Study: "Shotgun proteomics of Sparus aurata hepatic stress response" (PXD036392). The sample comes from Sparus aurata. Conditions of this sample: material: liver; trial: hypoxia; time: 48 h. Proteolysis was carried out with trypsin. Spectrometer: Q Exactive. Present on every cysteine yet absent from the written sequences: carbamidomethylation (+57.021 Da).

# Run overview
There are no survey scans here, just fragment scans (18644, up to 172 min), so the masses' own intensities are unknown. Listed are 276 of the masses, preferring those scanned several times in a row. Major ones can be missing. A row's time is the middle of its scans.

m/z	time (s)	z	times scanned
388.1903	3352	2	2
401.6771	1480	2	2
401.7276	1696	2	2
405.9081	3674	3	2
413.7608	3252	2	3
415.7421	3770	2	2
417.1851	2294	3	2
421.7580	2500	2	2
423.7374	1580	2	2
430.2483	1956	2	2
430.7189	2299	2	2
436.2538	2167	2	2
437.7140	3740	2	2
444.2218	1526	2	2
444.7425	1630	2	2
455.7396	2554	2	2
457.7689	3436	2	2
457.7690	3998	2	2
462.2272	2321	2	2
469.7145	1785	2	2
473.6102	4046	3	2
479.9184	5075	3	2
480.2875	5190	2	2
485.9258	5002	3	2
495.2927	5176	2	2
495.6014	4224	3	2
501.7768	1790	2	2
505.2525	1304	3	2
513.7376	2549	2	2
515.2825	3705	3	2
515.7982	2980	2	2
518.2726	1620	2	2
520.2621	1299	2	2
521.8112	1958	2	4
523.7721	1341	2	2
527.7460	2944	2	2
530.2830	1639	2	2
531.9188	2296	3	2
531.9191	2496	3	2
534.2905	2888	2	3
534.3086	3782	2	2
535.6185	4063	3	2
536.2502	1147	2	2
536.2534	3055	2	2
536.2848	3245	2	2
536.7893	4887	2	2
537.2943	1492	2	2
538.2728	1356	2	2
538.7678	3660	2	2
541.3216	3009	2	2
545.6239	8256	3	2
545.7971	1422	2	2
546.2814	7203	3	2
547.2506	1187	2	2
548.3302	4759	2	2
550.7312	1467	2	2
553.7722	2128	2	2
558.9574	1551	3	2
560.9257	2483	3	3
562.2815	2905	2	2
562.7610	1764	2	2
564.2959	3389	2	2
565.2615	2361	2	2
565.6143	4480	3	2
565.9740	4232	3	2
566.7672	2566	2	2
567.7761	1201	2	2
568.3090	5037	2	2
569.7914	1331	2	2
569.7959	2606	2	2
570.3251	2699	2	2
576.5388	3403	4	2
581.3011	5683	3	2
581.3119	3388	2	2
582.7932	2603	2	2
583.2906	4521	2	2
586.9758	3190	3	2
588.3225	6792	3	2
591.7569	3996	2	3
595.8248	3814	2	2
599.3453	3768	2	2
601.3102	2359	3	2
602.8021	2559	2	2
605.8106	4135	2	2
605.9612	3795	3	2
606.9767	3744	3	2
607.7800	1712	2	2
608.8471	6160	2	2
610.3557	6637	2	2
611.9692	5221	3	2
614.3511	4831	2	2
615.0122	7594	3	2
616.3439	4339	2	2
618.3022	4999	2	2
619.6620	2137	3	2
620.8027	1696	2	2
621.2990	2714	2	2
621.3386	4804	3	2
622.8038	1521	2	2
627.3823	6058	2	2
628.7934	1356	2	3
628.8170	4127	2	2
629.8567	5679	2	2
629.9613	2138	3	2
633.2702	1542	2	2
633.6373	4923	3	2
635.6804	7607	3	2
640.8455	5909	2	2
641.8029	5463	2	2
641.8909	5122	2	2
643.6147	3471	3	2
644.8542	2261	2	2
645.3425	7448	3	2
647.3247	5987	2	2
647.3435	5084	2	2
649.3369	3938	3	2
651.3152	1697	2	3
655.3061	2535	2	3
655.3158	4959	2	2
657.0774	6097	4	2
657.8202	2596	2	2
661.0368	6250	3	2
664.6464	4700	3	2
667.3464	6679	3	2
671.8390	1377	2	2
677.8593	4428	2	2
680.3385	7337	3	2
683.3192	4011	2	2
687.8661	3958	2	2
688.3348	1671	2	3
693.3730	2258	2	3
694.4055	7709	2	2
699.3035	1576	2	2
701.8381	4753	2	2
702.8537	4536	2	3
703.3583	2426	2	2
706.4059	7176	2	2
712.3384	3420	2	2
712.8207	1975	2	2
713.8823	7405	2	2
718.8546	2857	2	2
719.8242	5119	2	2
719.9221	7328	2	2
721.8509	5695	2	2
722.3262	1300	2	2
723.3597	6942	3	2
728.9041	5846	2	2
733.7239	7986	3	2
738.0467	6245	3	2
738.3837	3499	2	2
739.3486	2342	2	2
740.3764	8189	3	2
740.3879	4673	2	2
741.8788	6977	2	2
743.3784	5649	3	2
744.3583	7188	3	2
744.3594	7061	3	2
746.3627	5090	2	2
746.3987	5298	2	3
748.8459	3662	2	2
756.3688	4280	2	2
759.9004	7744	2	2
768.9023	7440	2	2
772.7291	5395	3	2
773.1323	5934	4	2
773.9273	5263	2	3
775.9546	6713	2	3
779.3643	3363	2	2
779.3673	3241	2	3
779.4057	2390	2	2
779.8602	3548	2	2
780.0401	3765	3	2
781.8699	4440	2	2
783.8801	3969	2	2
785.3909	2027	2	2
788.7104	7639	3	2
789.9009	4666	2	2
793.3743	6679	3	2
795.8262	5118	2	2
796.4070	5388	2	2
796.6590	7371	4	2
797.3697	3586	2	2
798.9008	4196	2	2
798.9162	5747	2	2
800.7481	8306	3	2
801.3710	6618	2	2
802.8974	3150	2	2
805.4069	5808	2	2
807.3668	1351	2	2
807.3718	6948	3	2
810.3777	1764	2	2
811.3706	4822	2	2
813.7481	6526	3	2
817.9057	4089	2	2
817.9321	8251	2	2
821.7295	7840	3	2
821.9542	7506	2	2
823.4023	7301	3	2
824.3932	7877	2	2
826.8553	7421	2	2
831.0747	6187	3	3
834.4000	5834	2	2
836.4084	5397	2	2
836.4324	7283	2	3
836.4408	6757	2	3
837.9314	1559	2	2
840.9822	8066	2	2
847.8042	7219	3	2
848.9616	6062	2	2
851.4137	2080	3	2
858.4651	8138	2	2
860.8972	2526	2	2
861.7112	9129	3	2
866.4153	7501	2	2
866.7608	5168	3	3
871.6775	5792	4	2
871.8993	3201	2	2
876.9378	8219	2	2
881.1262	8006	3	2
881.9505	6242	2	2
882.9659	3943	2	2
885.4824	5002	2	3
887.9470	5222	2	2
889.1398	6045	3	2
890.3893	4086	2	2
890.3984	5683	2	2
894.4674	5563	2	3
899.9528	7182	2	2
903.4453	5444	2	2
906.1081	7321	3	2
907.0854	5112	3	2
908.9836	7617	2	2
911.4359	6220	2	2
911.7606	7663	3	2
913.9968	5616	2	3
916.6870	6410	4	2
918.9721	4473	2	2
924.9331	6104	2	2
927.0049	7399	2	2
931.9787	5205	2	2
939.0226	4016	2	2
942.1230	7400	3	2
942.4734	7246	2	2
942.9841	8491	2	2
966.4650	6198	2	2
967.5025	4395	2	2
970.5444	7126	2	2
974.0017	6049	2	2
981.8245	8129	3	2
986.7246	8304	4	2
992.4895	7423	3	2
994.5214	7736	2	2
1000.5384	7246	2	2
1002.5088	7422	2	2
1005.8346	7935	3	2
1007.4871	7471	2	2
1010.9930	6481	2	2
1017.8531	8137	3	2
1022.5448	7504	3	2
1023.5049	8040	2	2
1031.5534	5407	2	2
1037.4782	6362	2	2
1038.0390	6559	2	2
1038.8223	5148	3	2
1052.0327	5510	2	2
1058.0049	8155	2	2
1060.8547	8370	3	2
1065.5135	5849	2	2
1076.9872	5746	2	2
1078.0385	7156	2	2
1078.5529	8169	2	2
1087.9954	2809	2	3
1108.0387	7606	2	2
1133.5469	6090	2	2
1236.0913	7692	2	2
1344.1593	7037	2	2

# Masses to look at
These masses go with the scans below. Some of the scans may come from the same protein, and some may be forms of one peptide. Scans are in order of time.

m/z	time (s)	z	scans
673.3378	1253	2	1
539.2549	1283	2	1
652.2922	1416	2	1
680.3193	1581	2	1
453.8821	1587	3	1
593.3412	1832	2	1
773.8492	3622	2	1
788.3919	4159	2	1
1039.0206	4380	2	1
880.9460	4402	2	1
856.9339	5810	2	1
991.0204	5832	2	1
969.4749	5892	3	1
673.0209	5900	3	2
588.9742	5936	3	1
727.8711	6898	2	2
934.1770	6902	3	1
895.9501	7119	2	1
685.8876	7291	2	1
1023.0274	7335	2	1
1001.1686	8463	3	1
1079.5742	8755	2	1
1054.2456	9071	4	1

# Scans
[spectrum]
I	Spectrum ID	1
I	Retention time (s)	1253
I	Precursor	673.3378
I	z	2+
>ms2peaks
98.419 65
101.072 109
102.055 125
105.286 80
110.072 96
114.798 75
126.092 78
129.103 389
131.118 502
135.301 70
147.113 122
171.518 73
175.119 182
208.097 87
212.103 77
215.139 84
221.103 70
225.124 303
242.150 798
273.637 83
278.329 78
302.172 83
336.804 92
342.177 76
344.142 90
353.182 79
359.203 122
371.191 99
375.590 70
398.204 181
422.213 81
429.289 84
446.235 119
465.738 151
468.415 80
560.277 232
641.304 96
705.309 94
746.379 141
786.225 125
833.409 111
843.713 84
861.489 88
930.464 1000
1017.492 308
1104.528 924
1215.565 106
Rank 1: LQSSPSSVNSPSR [99%]
Protein: Dystrobrevin (dtnba, A0A671VB28)
Peak identities: {"930.464": "y9", "1104.528": "y11", "242.150": "b2", "1017.492": "y10", "225.124": "b2-NH3", "560.277": "y5", "175.119": "y1", "398.204": "b4-H2O", "465.738": "y9++", "746.379": "y7", "359.203": "y3", "446.235": "y4", "833.409": "y8", "101.072": "immonium Q", "1215.565": "y12-NH3", "371.191": "int(PSSV)", "342.177": "y3-NH3"}

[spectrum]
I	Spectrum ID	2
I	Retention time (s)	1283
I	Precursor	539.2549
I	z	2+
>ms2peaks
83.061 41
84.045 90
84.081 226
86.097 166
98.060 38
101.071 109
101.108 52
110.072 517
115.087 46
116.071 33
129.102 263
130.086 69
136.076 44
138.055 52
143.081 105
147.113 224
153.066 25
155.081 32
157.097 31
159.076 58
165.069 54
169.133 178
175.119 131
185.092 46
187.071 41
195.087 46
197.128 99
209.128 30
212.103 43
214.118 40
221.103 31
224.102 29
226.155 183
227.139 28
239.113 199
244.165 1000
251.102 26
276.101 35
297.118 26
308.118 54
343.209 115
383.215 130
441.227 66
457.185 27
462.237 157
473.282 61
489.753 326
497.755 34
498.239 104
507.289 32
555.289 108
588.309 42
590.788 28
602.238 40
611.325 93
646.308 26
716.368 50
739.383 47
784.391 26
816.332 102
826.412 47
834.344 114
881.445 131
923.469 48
Rank 1: HTMSYVDPK [99%]
Protein: Succinate dehydrogenase [ubiquinone] flavoprotein subunit, mitochondrial (SDHA, A0A0F6MX15)
Peak identities: {"244.165": "y2", "110.072": "immonium H", "129.102": "y1-H2O", "84.081": "immonium K-NH3", "147.113": "y1", "239.113": "b2", "226.155": "y2-H2O", "834.344": "b7", "816.332": "b7-H2O", "130.086": "y1-NH3", "101.108": "immonium K", "136.076": "immonium Y", "602.238": "b5-H2O", "221.103": "b2-H2O", "227.139": "y2-NH3", "457.185": "b4"}

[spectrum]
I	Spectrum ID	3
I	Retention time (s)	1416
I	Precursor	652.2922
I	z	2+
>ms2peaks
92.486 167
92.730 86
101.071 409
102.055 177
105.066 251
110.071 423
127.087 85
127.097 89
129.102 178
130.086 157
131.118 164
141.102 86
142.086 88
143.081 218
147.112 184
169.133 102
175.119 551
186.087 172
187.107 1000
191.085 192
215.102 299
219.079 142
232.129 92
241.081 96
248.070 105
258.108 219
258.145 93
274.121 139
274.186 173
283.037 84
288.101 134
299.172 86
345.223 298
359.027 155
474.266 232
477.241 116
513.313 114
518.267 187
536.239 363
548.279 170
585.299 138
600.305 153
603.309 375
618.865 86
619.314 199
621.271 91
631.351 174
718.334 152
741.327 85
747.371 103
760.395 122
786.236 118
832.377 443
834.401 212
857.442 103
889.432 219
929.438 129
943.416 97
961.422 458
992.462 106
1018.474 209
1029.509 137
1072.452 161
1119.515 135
Rank 1: DVQENDEEAVR [99%]
Protein: Proteasome 26S subunit, non-ATPase 11b (PSMD11, A0A671XNT5)
Peak identities: {"187.107": "a2", "175.119": "y1", "961.422": "y8", "832.377": "y7", "101.071": "immonium Q", "603.309": "y5", "536.239": "y9-H2O++", "215.102": "b2", "345.223": "y3", "474.266": "y4", "102.055": "immonium E", "274.186": "y2", "1072.452": "y9-NH3", "718.334": "y6", "585.299": "y5-H2O", "943.416": "y8-H2O"}

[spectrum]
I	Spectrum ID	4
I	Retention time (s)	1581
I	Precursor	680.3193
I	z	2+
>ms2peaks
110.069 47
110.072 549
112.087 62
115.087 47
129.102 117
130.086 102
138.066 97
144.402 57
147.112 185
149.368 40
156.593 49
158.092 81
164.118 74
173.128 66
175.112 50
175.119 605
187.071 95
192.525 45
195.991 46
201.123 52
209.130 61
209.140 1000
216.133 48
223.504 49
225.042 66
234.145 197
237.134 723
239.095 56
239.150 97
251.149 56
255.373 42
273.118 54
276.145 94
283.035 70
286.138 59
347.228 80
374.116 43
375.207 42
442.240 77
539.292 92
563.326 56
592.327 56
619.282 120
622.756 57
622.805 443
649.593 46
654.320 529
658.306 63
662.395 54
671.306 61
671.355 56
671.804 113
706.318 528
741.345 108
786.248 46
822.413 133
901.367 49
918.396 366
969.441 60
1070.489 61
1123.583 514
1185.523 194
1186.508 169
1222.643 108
Rank 1: DAVRPDSPMTDR [99%]
Protein: Tetratricopeptide repeat protein 38 (TTC38, A0A671YTU2)
Peak identities: {"175.119": "y1", "654.320": "b6", "706.318": "y6", "622.805": "y11++", "918.396": "y8", "1185.523": "b11", "619.282": "y5", "671.804": "precursor-NH3++", "741.345": "b7", "187.071": "b2", "539.292": "b5", "158.092": "y1-NH3", "442.240": "b4", "112.087": "immonium R-NH3", "1070.489": "b10", "671.306": "precursor-H2O++", "969.441": "b9", "286.138": "b3", "273.118": "y2-NH3", "901.367": "y8-NH3"}
Probable second peptide in the scan: HVSTLTESSALSK (2+, m/z 680.36): y1 147.112, y2 234.145, b2 237.134, y3 347.228, y6 592.327, y8 822.413, y11 1123.583, y12 1222.643

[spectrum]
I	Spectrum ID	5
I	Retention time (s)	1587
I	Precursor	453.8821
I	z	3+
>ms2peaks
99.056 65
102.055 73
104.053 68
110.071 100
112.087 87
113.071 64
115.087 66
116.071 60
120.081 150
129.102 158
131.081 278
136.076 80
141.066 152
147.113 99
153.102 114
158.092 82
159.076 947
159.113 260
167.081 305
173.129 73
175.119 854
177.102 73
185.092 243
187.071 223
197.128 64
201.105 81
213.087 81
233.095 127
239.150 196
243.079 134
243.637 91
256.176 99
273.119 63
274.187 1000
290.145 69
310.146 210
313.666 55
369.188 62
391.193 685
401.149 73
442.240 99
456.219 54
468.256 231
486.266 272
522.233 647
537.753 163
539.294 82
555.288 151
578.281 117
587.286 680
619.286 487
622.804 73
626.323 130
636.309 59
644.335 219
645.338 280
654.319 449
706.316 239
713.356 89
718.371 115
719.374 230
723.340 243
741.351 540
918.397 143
Same neutral mass as scan 4, at another charge and at about the same time. Shared peaks include scan 4's b5, b6, b7, y1, y5, y6, y8 and y11++.
Rank 1: DAVRPDSPMTDR [99%]
Protein: Tetratricopeptide repeat protein 38 (TTC38, A0A671YTU2)
Peak identities: {"159.076": "a2", "175.119": "y1", "391.193": "y3", "587.286": "y10++", "522.233": "y4", "741.351": "b7", "619.286": "y5", "654.319": "b6", "167.081": "int(SP-H2O)", "185.092": "int(SP)", "723.340": "b7-H2O", "706.316": "y6", "468.256": "int(VRPD)", "187.071": "b2", "310.146": "y5++", "537.753": "y9++", "918.397": "y8", "626.323": "a6", "233.095": "int(MT)", "578.281": "y10-H2O++", "442.240": "b4", "256.176": "int(VR)", "713.356": "a7", "112.087": "immonium R-NH3", "539.294": "b5", "158.092": "y1-NH3", "213.087": "int(PD)", "622.804": "y11++", "290.145": "y2", "104.053": "immonium M", "273.119": "y2-NH3", "369.188": "int(RPD)", "636.309": "b6-H2O", "456.219": "int(RPDS)"}

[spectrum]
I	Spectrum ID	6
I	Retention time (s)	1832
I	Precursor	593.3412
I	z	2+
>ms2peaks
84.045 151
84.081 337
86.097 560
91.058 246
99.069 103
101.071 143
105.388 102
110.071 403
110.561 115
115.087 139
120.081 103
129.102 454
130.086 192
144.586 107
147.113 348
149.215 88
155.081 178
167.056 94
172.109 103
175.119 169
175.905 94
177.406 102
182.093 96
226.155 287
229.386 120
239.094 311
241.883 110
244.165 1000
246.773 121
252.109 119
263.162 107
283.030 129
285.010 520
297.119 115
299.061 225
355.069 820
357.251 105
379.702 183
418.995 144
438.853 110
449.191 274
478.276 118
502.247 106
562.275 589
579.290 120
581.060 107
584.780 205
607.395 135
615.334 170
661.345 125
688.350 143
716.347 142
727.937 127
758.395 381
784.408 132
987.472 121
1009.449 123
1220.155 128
Rank 1: VDIHNHILPK [99%]
Protein: 2-amino-3-carboxymuconate-6-semialdehyde decarboxylase (ACMSD, A0A671VSR5)
Peak identities: {"244.165": "y2", "86.097": "immonium L/I", "129.102": "y1-H2O", "110.071": "immonium H", "147.113": "y1", "84.081": "immonium K-NH3", "226.155": "y2-H2O", "130.086": "y1-NH3", "688.350": "a6", "716.347": "b6", "607.395": "y5", "579.290": "b5", "478.276": "int(NHIL)", "357.251": "y3"}
Probable second peptide in the scan: QADNPVLNCR (2+, m/z 593.78): y1 175.119, y3 449.191, y4 562.275, y5 661.345, y6 758.395, y8 987.472

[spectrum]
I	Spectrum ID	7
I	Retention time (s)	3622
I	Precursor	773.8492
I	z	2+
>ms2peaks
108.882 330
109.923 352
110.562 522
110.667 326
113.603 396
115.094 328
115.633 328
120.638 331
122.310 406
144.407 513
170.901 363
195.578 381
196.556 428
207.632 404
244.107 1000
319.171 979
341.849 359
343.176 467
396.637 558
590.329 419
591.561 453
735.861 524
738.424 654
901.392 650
Rank 1: GWVMTAAHCVDSGR [90%]
Protein: pancreatic elastase (CELA1, A0A671UE78)
Peak identities: {"244.107": "b2", "319.171": "y3", "901.392": "y8", "343.176": "b3"}

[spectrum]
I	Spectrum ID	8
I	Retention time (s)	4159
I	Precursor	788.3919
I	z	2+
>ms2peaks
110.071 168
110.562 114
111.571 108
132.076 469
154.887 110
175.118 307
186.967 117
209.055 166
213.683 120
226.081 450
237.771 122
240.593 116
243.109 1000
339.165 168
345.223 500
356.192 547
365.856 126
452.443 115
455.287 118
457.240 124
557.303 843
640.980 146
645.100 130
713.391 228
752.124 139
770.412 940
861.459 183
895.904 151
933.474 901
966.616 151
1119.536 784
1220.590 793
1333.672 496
Rank 1: NQLTGEYGGVPDVAR [99%]
Protein: a variant or close relative of Aconitate hydratase, mitochondrial (ACO2, A0A671U1I2)
Peak identities: {"243.109": "b2", "770.412": "y8", "933.474": "y9", "557.303": "y5", "1220.590": "y12", "1119.536": "y11", "356.192": "b3", "345.223": "y3", "1333.672": "y13", "226.081": "b2-NH3", "175.118": "y1", "713.391": "y7", "339.165": "b3-NH3", "457.240": "b4"}

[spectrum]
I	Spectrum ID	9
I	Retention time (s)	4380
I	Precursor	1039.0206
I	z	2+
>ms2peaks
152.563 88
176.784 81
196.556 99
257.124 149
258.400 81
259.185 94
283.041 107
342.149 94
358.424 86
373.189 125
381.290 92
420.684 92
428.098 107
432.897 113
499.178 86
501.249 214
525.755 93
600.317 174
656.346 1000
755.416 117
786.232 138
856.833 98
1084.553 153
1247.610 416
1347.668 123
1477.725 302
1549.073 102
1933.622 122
Rank 1: MIQQVMVYNNTVPQQQR [90%]
Protein: Ketohexokinase (KHK, A0A671UQB6)
Peak identities: {"656.346": "y5", "1247.610": "y10", "1477.725": "y12", "501.249": "b4", "600.317": "b5", "1084.553": "y9", "257.124": "int(QQ)", "373.189": "b3", "755.416": "y6"}

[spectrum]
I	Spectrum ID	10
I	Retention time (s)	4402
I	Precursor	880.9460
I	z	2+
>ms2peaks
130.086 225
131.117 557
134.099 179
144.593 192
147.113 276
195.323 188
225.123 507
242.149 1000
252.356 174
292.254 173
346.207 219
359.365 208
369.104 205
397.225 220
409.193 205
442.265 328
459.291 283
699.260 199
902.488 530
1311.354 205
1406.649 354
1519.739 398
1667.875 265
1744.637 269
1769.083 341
Rank 1: LQLSECQSQLDLAQK [99%]
Protein: Ribosome binding protein 1a (RRBP1, A0A671YV38)
Peak identities: {"242.149": "b2", "902.488": "y8", "225.123": "b2-NH3", "1519.739": "y13", "1406.649": "y12", "442.265": "b4", "459.291": "y4", "147.113": "y1", "130.086": "y1-NH3", "346.207": "y3"}

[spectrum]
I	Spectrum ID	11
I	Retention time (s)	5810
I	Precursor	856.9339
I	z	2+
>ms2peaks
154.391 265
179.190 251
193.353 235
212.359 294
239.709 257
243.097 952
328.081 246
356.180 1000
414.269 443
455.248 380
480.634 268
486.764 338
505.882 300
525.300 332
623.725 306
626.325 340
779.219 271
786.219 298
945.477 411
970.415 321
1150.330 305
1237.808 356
Rank 1: (ac)-AELVQGQASMNQPGLK [90%]
Protein: Far upstream element-binding protein 3-like (LOC115581238, A0A671TP45)
Peak identities: {"356.180": "b3", "243.097": "b2", "414.269": "y4", "945.477": "y9", "455.248": "b4", "525.300": "y5-NH3"}

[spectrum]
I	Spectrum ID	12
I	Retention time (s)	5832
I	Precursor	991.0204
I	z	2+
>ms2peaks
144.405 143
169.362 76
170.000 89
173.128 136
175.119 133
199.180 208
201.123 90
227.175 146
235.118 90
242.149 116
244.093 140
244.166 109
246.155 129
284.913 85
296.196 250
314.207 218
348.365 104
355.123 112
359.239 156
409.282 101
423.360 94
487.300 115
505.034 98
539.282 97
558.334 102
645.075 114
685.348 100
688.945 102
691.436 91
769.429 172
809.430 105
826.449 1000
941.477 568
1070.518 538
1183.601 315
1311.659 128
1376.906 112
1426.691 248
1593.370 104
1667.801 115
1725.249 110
Rank 1: ILSLQDQLEN(deam)GPNAQLAR [99%]
Protein: Ribosome binding protein 1a (RRBP1, A0A671YV38)
Peak identities: {"826.449": "y8", "941.477": "y9", "1070.518": "y10", "1183.601": "y11", "296.196": "b3-H2O", "1426.691": "y13", "314.207": "b3", "199.180": "a2", "769.429": "y7", "359.239": "y3", "227.175": "b2", "244.093": "int(QD)", "173.128": "int(LS-CO)", "175.119": "y1", "246.155": "y2", "1311.659": "y12", "242.149": "int(LQ)", "487.300": "y4", "809.430": "y8-NH3", "558.334": "y5", "409.282": "b4-H2O", "201.123": "int(LS)"}

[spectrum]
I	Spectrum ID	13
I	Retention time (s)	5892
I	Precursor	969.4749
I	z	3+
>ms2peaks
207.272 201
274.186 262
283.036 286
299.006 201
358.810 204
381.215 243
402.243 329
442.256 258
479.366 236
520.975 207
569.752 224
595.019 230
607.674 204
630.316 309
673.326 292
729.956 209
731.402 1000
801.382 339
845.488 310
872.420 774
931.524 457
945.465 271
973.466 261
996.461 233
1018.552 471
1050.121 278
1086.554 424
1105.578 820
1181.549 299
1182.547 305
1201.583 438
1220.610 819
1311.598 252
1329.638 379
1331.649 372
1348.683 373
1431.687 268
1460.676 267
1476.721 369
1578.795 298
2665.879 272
Rank 1: SRNDSLQATLDQTQQDSSSLSELQVR [99%]
Protein: Ribosome binding protein 1a (RRBP1, A0A671YV38)
Peak identities: {"731.402": "y6", "1105.578": "y10", "1220.610": "y11", "872.420": "b8", "1018.552": "y9", "931.524": "y8", "1201.583": "b11", "1086.554": "b10", "1329.638": "b12", "1348.683": "y12", "1331.649": "y12-NH3", "1476.721": "y13", "801.382": "b7", "402.243": "y3", "673.326": "b6", "274.186": "y2", "973.466": "b9"}

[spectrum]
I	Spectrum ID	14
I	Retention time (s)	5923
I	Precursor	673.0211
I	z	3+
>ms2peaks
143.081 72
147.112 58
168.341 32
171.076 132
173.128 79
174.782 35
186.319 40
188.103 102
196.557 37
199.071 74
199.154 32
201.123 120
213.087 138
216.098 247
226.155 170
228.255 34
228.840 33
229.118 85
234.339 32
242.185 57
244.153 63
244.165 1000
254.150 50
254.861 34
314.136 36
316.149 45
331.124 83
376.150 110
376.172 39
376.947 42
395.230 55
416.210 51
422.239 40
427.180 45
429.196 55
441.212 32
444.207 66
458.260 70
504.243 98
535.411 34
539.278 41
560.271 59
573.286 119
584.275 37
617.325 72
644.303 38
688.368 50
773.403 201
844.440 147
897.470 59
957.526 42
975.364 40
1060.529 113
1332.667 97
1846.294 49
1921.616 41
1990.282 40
Rank 1: NTDILKPDYLATVDVDPK [99%]
Protein: Methanethiol oxidase (SELENBP1, A0A671U4Y0)
Peak identities: {"244.165": "y2", "216.098": "b2", "773.403": "y7", "226.155": "y2-H2O", "844.440": "y8", "213.087": "int(PD)", "201.123": "int(TV)", "573.286": "y5", "1060.529": "b9", "376.150": "int(PDY)", "188.103": "a2", "504.243": "int(KPDY)", "1332.667": "y12", "229.118": "int(DI)", "331.124": "b3", "173.128": "int(TV-CO)", "199.071": "b2-NH3", "458.260": "y4", "444.207": "b4", "560.271": "int(PDYLA)", "897.470": "b8", "147.112": "y1", "242.185": "int(LK)", "429.196": "int(VDVD)", "416.210": "a4", "427.180": "b4-NH3", "316.149": "int(TVD)", "957.526": "y9", "539.278": "b5-H2O"}

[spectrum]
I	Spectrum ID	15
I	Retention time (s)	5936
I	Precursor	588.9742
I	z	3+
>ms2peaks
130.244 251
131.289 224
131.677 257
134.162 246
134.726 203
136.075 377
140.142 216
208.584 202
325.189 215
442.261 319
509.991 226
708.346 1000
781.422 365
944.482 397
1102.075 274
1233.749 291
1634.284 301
Rank 1: GPREEIVYLPCIYR [60%]
Protein: Methanethiol oxidase (SELENBP1, A0A671U4Y0), if the peptide is right
Peak identities: {"708.346": "y5", "944.482": "b8", "136.075": "immonium Y", "781.422": "b7"}

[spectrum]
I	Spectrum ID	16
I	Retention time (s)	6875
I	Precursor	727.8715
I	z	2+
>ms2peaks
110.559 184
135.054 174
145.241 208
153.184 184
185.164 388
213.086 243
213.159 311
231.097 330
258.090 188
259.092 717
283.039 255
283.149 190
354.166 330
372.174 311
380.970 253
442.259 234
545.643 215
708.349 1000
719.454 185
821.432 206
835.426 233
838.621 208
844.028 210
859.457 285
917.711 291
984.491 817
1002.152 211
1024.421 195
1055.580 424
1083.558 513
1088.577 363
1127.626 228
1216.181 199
Rank 1: EEIVYLPCIYR [99%]
Protein: Methanethiol oxidase (SELENBP1, A0A671U4Y0)
Peak identities: {"708.349": "y5", "984.491": "y7", "259.092": "b2", "1083.558": "y8", "185.164": "int(IV-CO)", "231.097": "a2", "354.166": "b3-H2O", "213.159": "int(IV)", "372.174": "b3", "821.432": "y6", "258.090": "int(PC)"}

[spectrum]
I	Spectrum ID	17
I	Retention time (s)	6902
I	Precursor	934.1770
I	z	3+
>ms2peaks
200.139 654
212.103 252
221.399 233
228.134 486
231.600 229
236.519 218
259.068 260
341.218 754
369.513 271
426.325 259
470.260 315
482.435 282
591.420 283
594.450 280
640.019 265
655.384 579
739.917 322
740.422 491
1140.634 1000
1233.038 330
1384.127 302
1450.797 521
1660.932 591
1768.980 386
Rank 1: NLLEIGGTENVPLPNVPSTSLPSRPAK [90%]
Protein: Charged multivesicular body protein 4Bb (LOC115585719, A0A671VWL8)
Peak identities: {"1140.634": "y11", "341.218": "b3", "200.139": "a2", "1660.932": "y16", "655.384": "y6", "1450.797": "y14", "228.134": "b2", "470.260": "b4", "212.103": "int(PN)"}

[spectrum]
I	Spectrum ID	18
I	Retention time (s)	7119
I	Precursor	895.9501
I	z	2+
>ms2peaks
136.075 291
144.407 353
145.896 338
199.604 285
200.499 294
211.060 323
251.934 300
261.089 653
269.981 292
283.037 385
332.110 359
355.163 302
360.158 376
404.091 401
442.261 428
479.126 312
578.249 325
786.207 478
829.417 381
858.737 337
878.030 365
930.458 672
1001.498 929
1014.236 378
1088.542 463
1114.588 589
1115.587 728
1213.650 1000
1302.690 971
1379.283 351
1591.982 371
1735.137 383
Rank 1: ESDFVVLATNLNPESR [90%]
Protein: Zgc:136493 (LOC115579478, A0A671TRR3)
Peak identities: {"1213.650": "y11", "1001.498": "y9", "1115.587": "y10 iso1", "930.458": "y8", "1114.588": "y10", "829.417": "y7", "332.110": "b3", "578.249": "b5"}

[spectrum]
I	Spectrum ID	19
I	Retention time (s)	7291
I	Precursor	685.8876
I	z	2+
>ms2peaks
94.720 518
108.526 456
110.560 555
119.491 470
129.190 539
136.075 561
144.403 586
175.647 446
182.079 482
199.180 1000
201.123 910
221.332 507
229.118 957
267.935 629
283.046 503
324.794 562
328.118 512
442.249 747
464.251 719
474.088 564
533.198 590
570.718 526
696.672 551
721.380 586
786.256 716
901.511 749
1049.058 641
Rank 1: DLLQNPLLYGPK [90%]
Protein: Zgc:136493 (LOC115579478, A0A671TRR3)
Peak identities: {"229.118": "b2", "201.123": "a2", "901.511": "y8", "464.251": "y4", "136.075": "immonium Y"}

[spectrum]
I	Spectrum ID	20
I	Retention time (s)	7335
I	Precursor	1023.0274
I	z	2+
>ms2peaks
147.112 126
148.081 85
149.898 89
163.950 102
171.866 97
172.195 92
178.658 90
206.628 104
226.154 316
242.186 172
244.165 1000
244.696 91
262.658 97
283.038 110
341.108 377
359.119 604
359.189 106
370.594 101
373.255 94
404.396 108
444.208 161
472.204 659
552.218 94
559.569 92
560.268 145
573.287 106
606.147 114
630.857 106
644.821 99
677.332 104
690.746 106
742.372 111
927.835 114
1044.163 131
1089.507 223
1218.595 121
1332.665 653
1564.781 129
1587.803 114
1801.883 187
Rank 1: (fo)-NTDILKPDYLATVDVDPK [40%]
Protein: Methanethiol oxidase (SELENBP1, A0A671U4Y0), if the peptide is right
Peak identities: {"244.165": "y2", "472.204": "b4", "1332.665": "y12", "359.119": "b3", "341.108": "b3-H2O", "226.154": "y2-H2O", "1801.883": "b16", "242.186": "int(LK)", "444.208": "a4", "560.268": "int(PDYLA)", "147.112": "y1", "1218.595": "y11-NH3", "359.189": "y3", "573.287": "y5"}

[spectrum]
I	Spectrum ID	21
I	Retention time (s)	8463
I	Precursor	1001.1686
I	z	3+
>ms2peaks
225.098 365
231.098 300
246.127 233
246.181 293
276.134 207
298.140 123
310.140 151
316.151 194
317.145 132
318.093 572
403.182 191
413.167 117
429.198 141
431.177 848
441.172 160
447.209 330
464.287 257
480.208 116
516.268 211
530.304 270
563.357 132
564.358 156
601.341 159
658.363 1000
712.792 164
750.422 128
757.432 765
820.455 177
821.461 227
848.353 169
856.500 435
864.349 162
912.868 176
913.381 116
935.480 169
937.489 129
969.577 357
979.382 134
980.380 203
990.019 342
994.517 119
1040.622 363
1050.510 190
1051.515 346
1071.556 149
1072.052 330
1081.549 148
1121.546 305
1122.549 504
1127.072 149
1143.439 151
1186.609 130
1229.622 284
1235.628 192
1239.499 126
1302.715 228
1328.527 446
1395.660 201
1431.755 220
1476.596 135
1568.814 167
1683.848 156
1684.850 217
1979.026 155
Rank 1: ISDDISTQYPVVDHEFDALVVGAGGAGLR [99%]
Protein: Succinate dehydrogenase [ubiquinone] flavoprotein subunit, mitochondrial (SDHA, A0A0F6MX15)
Peak identities: {"658.363": "y8", "431.177": "b4", "757.432": "y9", "318.093": "int(SDD)", "856.500": "y10", "1040.622": "y12", "969.577": "y11", "990.019": "y20++", "1072.052": "y21++ iso1", "1229.622": "y24++", "530.304": "y6", "1302.715": "y14", "1431.755": "y15", "1684.850": "y17 iso1", "316.151": "b3", "403.182": "a4", "1568.814": "y16", "601.341": "y7", "1683.848": "y17", "1979.026": "y20", "1127.072": "y22-NH3++", "1071.556": "y21++", "317.145": "int(STQ)", "298.140": "b3-H2O", "413.167": "b4-H2O", "480.208": "int(STQY)"}

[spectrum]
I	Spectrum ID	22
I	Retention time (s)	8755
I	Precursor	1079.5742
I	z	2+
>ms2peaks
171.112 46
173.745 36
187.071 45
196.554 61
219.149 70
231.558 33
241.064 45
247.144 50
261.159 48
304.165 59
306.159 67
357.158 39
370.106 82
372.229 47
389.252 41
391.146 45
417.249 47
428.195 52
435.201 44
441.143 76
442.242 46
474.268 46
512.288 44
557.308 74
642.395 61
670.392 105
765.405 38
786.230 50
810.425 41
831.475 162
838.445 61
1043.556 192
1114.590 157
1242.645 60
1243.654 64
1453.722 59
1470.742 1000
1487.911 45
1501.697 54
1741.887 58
Rank 1: FVGLGTLPMQAPDLAVLEMR [99%]
Protein: 2-amino-3-carboxymuconate-6-semialdehyde decarboxylase (ACMSD, A0A671VSR5)
Peak identities: {"1470.742": "y13", "1043.556": "y9", "831.475": "y7", "1114.590": "y10", "670.392": "b7-H2O", "557.308": "b6-H2O", "219.149": "a2", "306.159": "y2", "1243.654": "y11 iso1", "1242.645": "y11", "1453.722": "y13-NH3", "304.165": "b3", "1741.887": "y16", "428.195": "int(PMQA)", "247.144": "b2", "417.249": "b4", "171.112": "int(GL)", "474.268": "b5", "435.201": "y3", "389.252": "a4", "357.158": "int(PMQ)"}

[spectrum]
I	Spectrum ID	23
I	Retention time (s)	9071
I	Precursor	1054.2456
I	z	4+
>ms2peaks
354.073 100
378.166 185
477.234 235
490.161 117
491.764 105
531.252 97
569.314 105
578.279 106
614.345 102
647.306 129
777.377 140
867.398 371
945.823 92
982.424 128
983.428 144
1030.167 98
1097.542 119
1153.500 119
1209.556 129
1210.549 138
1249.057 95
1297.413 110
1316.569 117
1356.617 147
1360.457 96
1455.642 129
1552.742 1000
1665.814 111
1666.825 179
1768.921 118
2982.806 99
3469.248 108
Rank 1: EALSTYGTDSQMTSLLDQMDVYVLPVFNIDGYDFTHK [60%]
Protein: Carboxypeptidase B (CPB1, A0A671XNG6), if the peptide is right
Peak identities: {"1552.742": "y13", "867.398": "y7", "477.234": "int(DVYV)", "378.166": "int(DVY)", "1666.825": "y14 iso1", "1356.617": "y11", "983.428": "y8 iso1", "1210.549": "y10 iso1", "1209.556": "y10", "982.424": "y8", "1153.500": "b11", "490.161": "int(DQMD)", "1665.814": "y14"}

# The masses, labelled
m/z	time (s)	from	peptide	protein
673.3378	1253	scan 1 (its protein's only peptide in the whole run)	LQSSPSSVNSPSR	dtnba (rests on one peptide)
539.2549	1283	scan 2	HTMSYVDPK	SDHA
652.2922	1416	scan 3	DVQENDEEAVR	PSMD11
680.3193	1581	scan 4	DAVRPDSPMTDR	TTC38
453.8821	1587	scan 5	DAVRPDSPMTDR	TTC38
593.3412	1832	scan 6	VDIHNHILPK	ACMSD
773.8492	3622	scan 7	GWVMTAAHCVDSGR	CELA1
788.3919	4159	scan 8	NQLTGEYGGVPDVAR	a variant or close relative of ACO2
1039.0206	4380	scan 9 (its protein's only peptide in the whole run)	MIQQVMVYNNTVPQQQR	KHK (rests on one peptide)
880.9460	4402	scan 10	LQLSECQSQLDLAQK	RRBP1
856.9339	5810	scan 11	(ac)-AELVQGQASMNQPGLK	Far upstream element-binding protein 3-like (A0A671TP45)
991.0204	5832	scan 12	ILSLQDQLEN(deam)GPNAQLAR	RRBP1
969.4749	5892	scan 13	SRNDSLQATLDQTQQDSSSLSELQVR	RRBP1
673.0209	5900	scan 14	NTDILKPDYLATVDVDPK	SELENBP1
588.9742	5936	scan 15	GPREEIVYLPCIYR (uncertain)	SELENBP1, if the peptide is right
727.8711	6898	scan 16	EEIVYLPCIYR	SELENBP1
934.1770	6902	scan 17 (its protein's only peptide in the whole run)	NLLEIGGTENVPLPNVPSTSLPSRPAK	Charged multivesicular body protein 4Bb (A0A671VWL8) (rests on one peptide)
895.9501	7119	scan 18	ESDFVVLATNLNPESR	Zgc:136493 (A0A671TRR3)
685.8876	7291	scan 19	DLLQNPLLYGPK	Zgc:136493 (A0A671TRR3)
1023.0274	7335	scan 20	(fo)-NTDILKPDYLATVDVDPK (only a guess)	SELENBP1, if the peptide is right
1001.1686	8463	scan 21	ISDDISTQYPVVDHEFDALVVGAGGAGLR	SDHA
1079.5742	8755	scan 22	FVGLGTLPMQAPDLAVLEMR	ACMSD
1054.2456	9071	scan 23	EALSTYGTDSQMTSLLDQMDVYVLPVFNIDGYDFTHK (uncertain)	CPB1, if the peptide is right

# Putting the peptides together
- Scans 2 and 21: 2 peptides of Succinate dehydrogenase [ubiquinone] flavoprotein subunit, mitochondrial (SDHA, A0A0F6MX15). These scans cover residues 46-74 and 624-632 of its 663 residues.
- Scans 6 and 22: 2 peptides of 2-amino-3-carboxymuconate-6-semialdehyde decarboxylase (ACMSD, A0A671VSR5). These scans cover residues 3-12 and 111-130 of its 336 residues.
- Scans 10, 12 and 13: 3 peptides of Ribosome binding protein 1a (RRBP1, A0A671YV38). These scans cover residues 445-462, 561-586 and 920-934 of its 1092 residues.
- Scans 14 and 16: 2 peptides of Methanethiol oxidase (SELENBP1, A0A671U4Y0). These scans cover residues 24-52 of its 460 residues. Scans 15 and 20 may belong here too.
- Scans 18 and 19: 2 peptides of Zgc:136493 (LOC115579478, A0A671TRR3). These scans cover residues 77-88 and 245-260 of its 366 residues.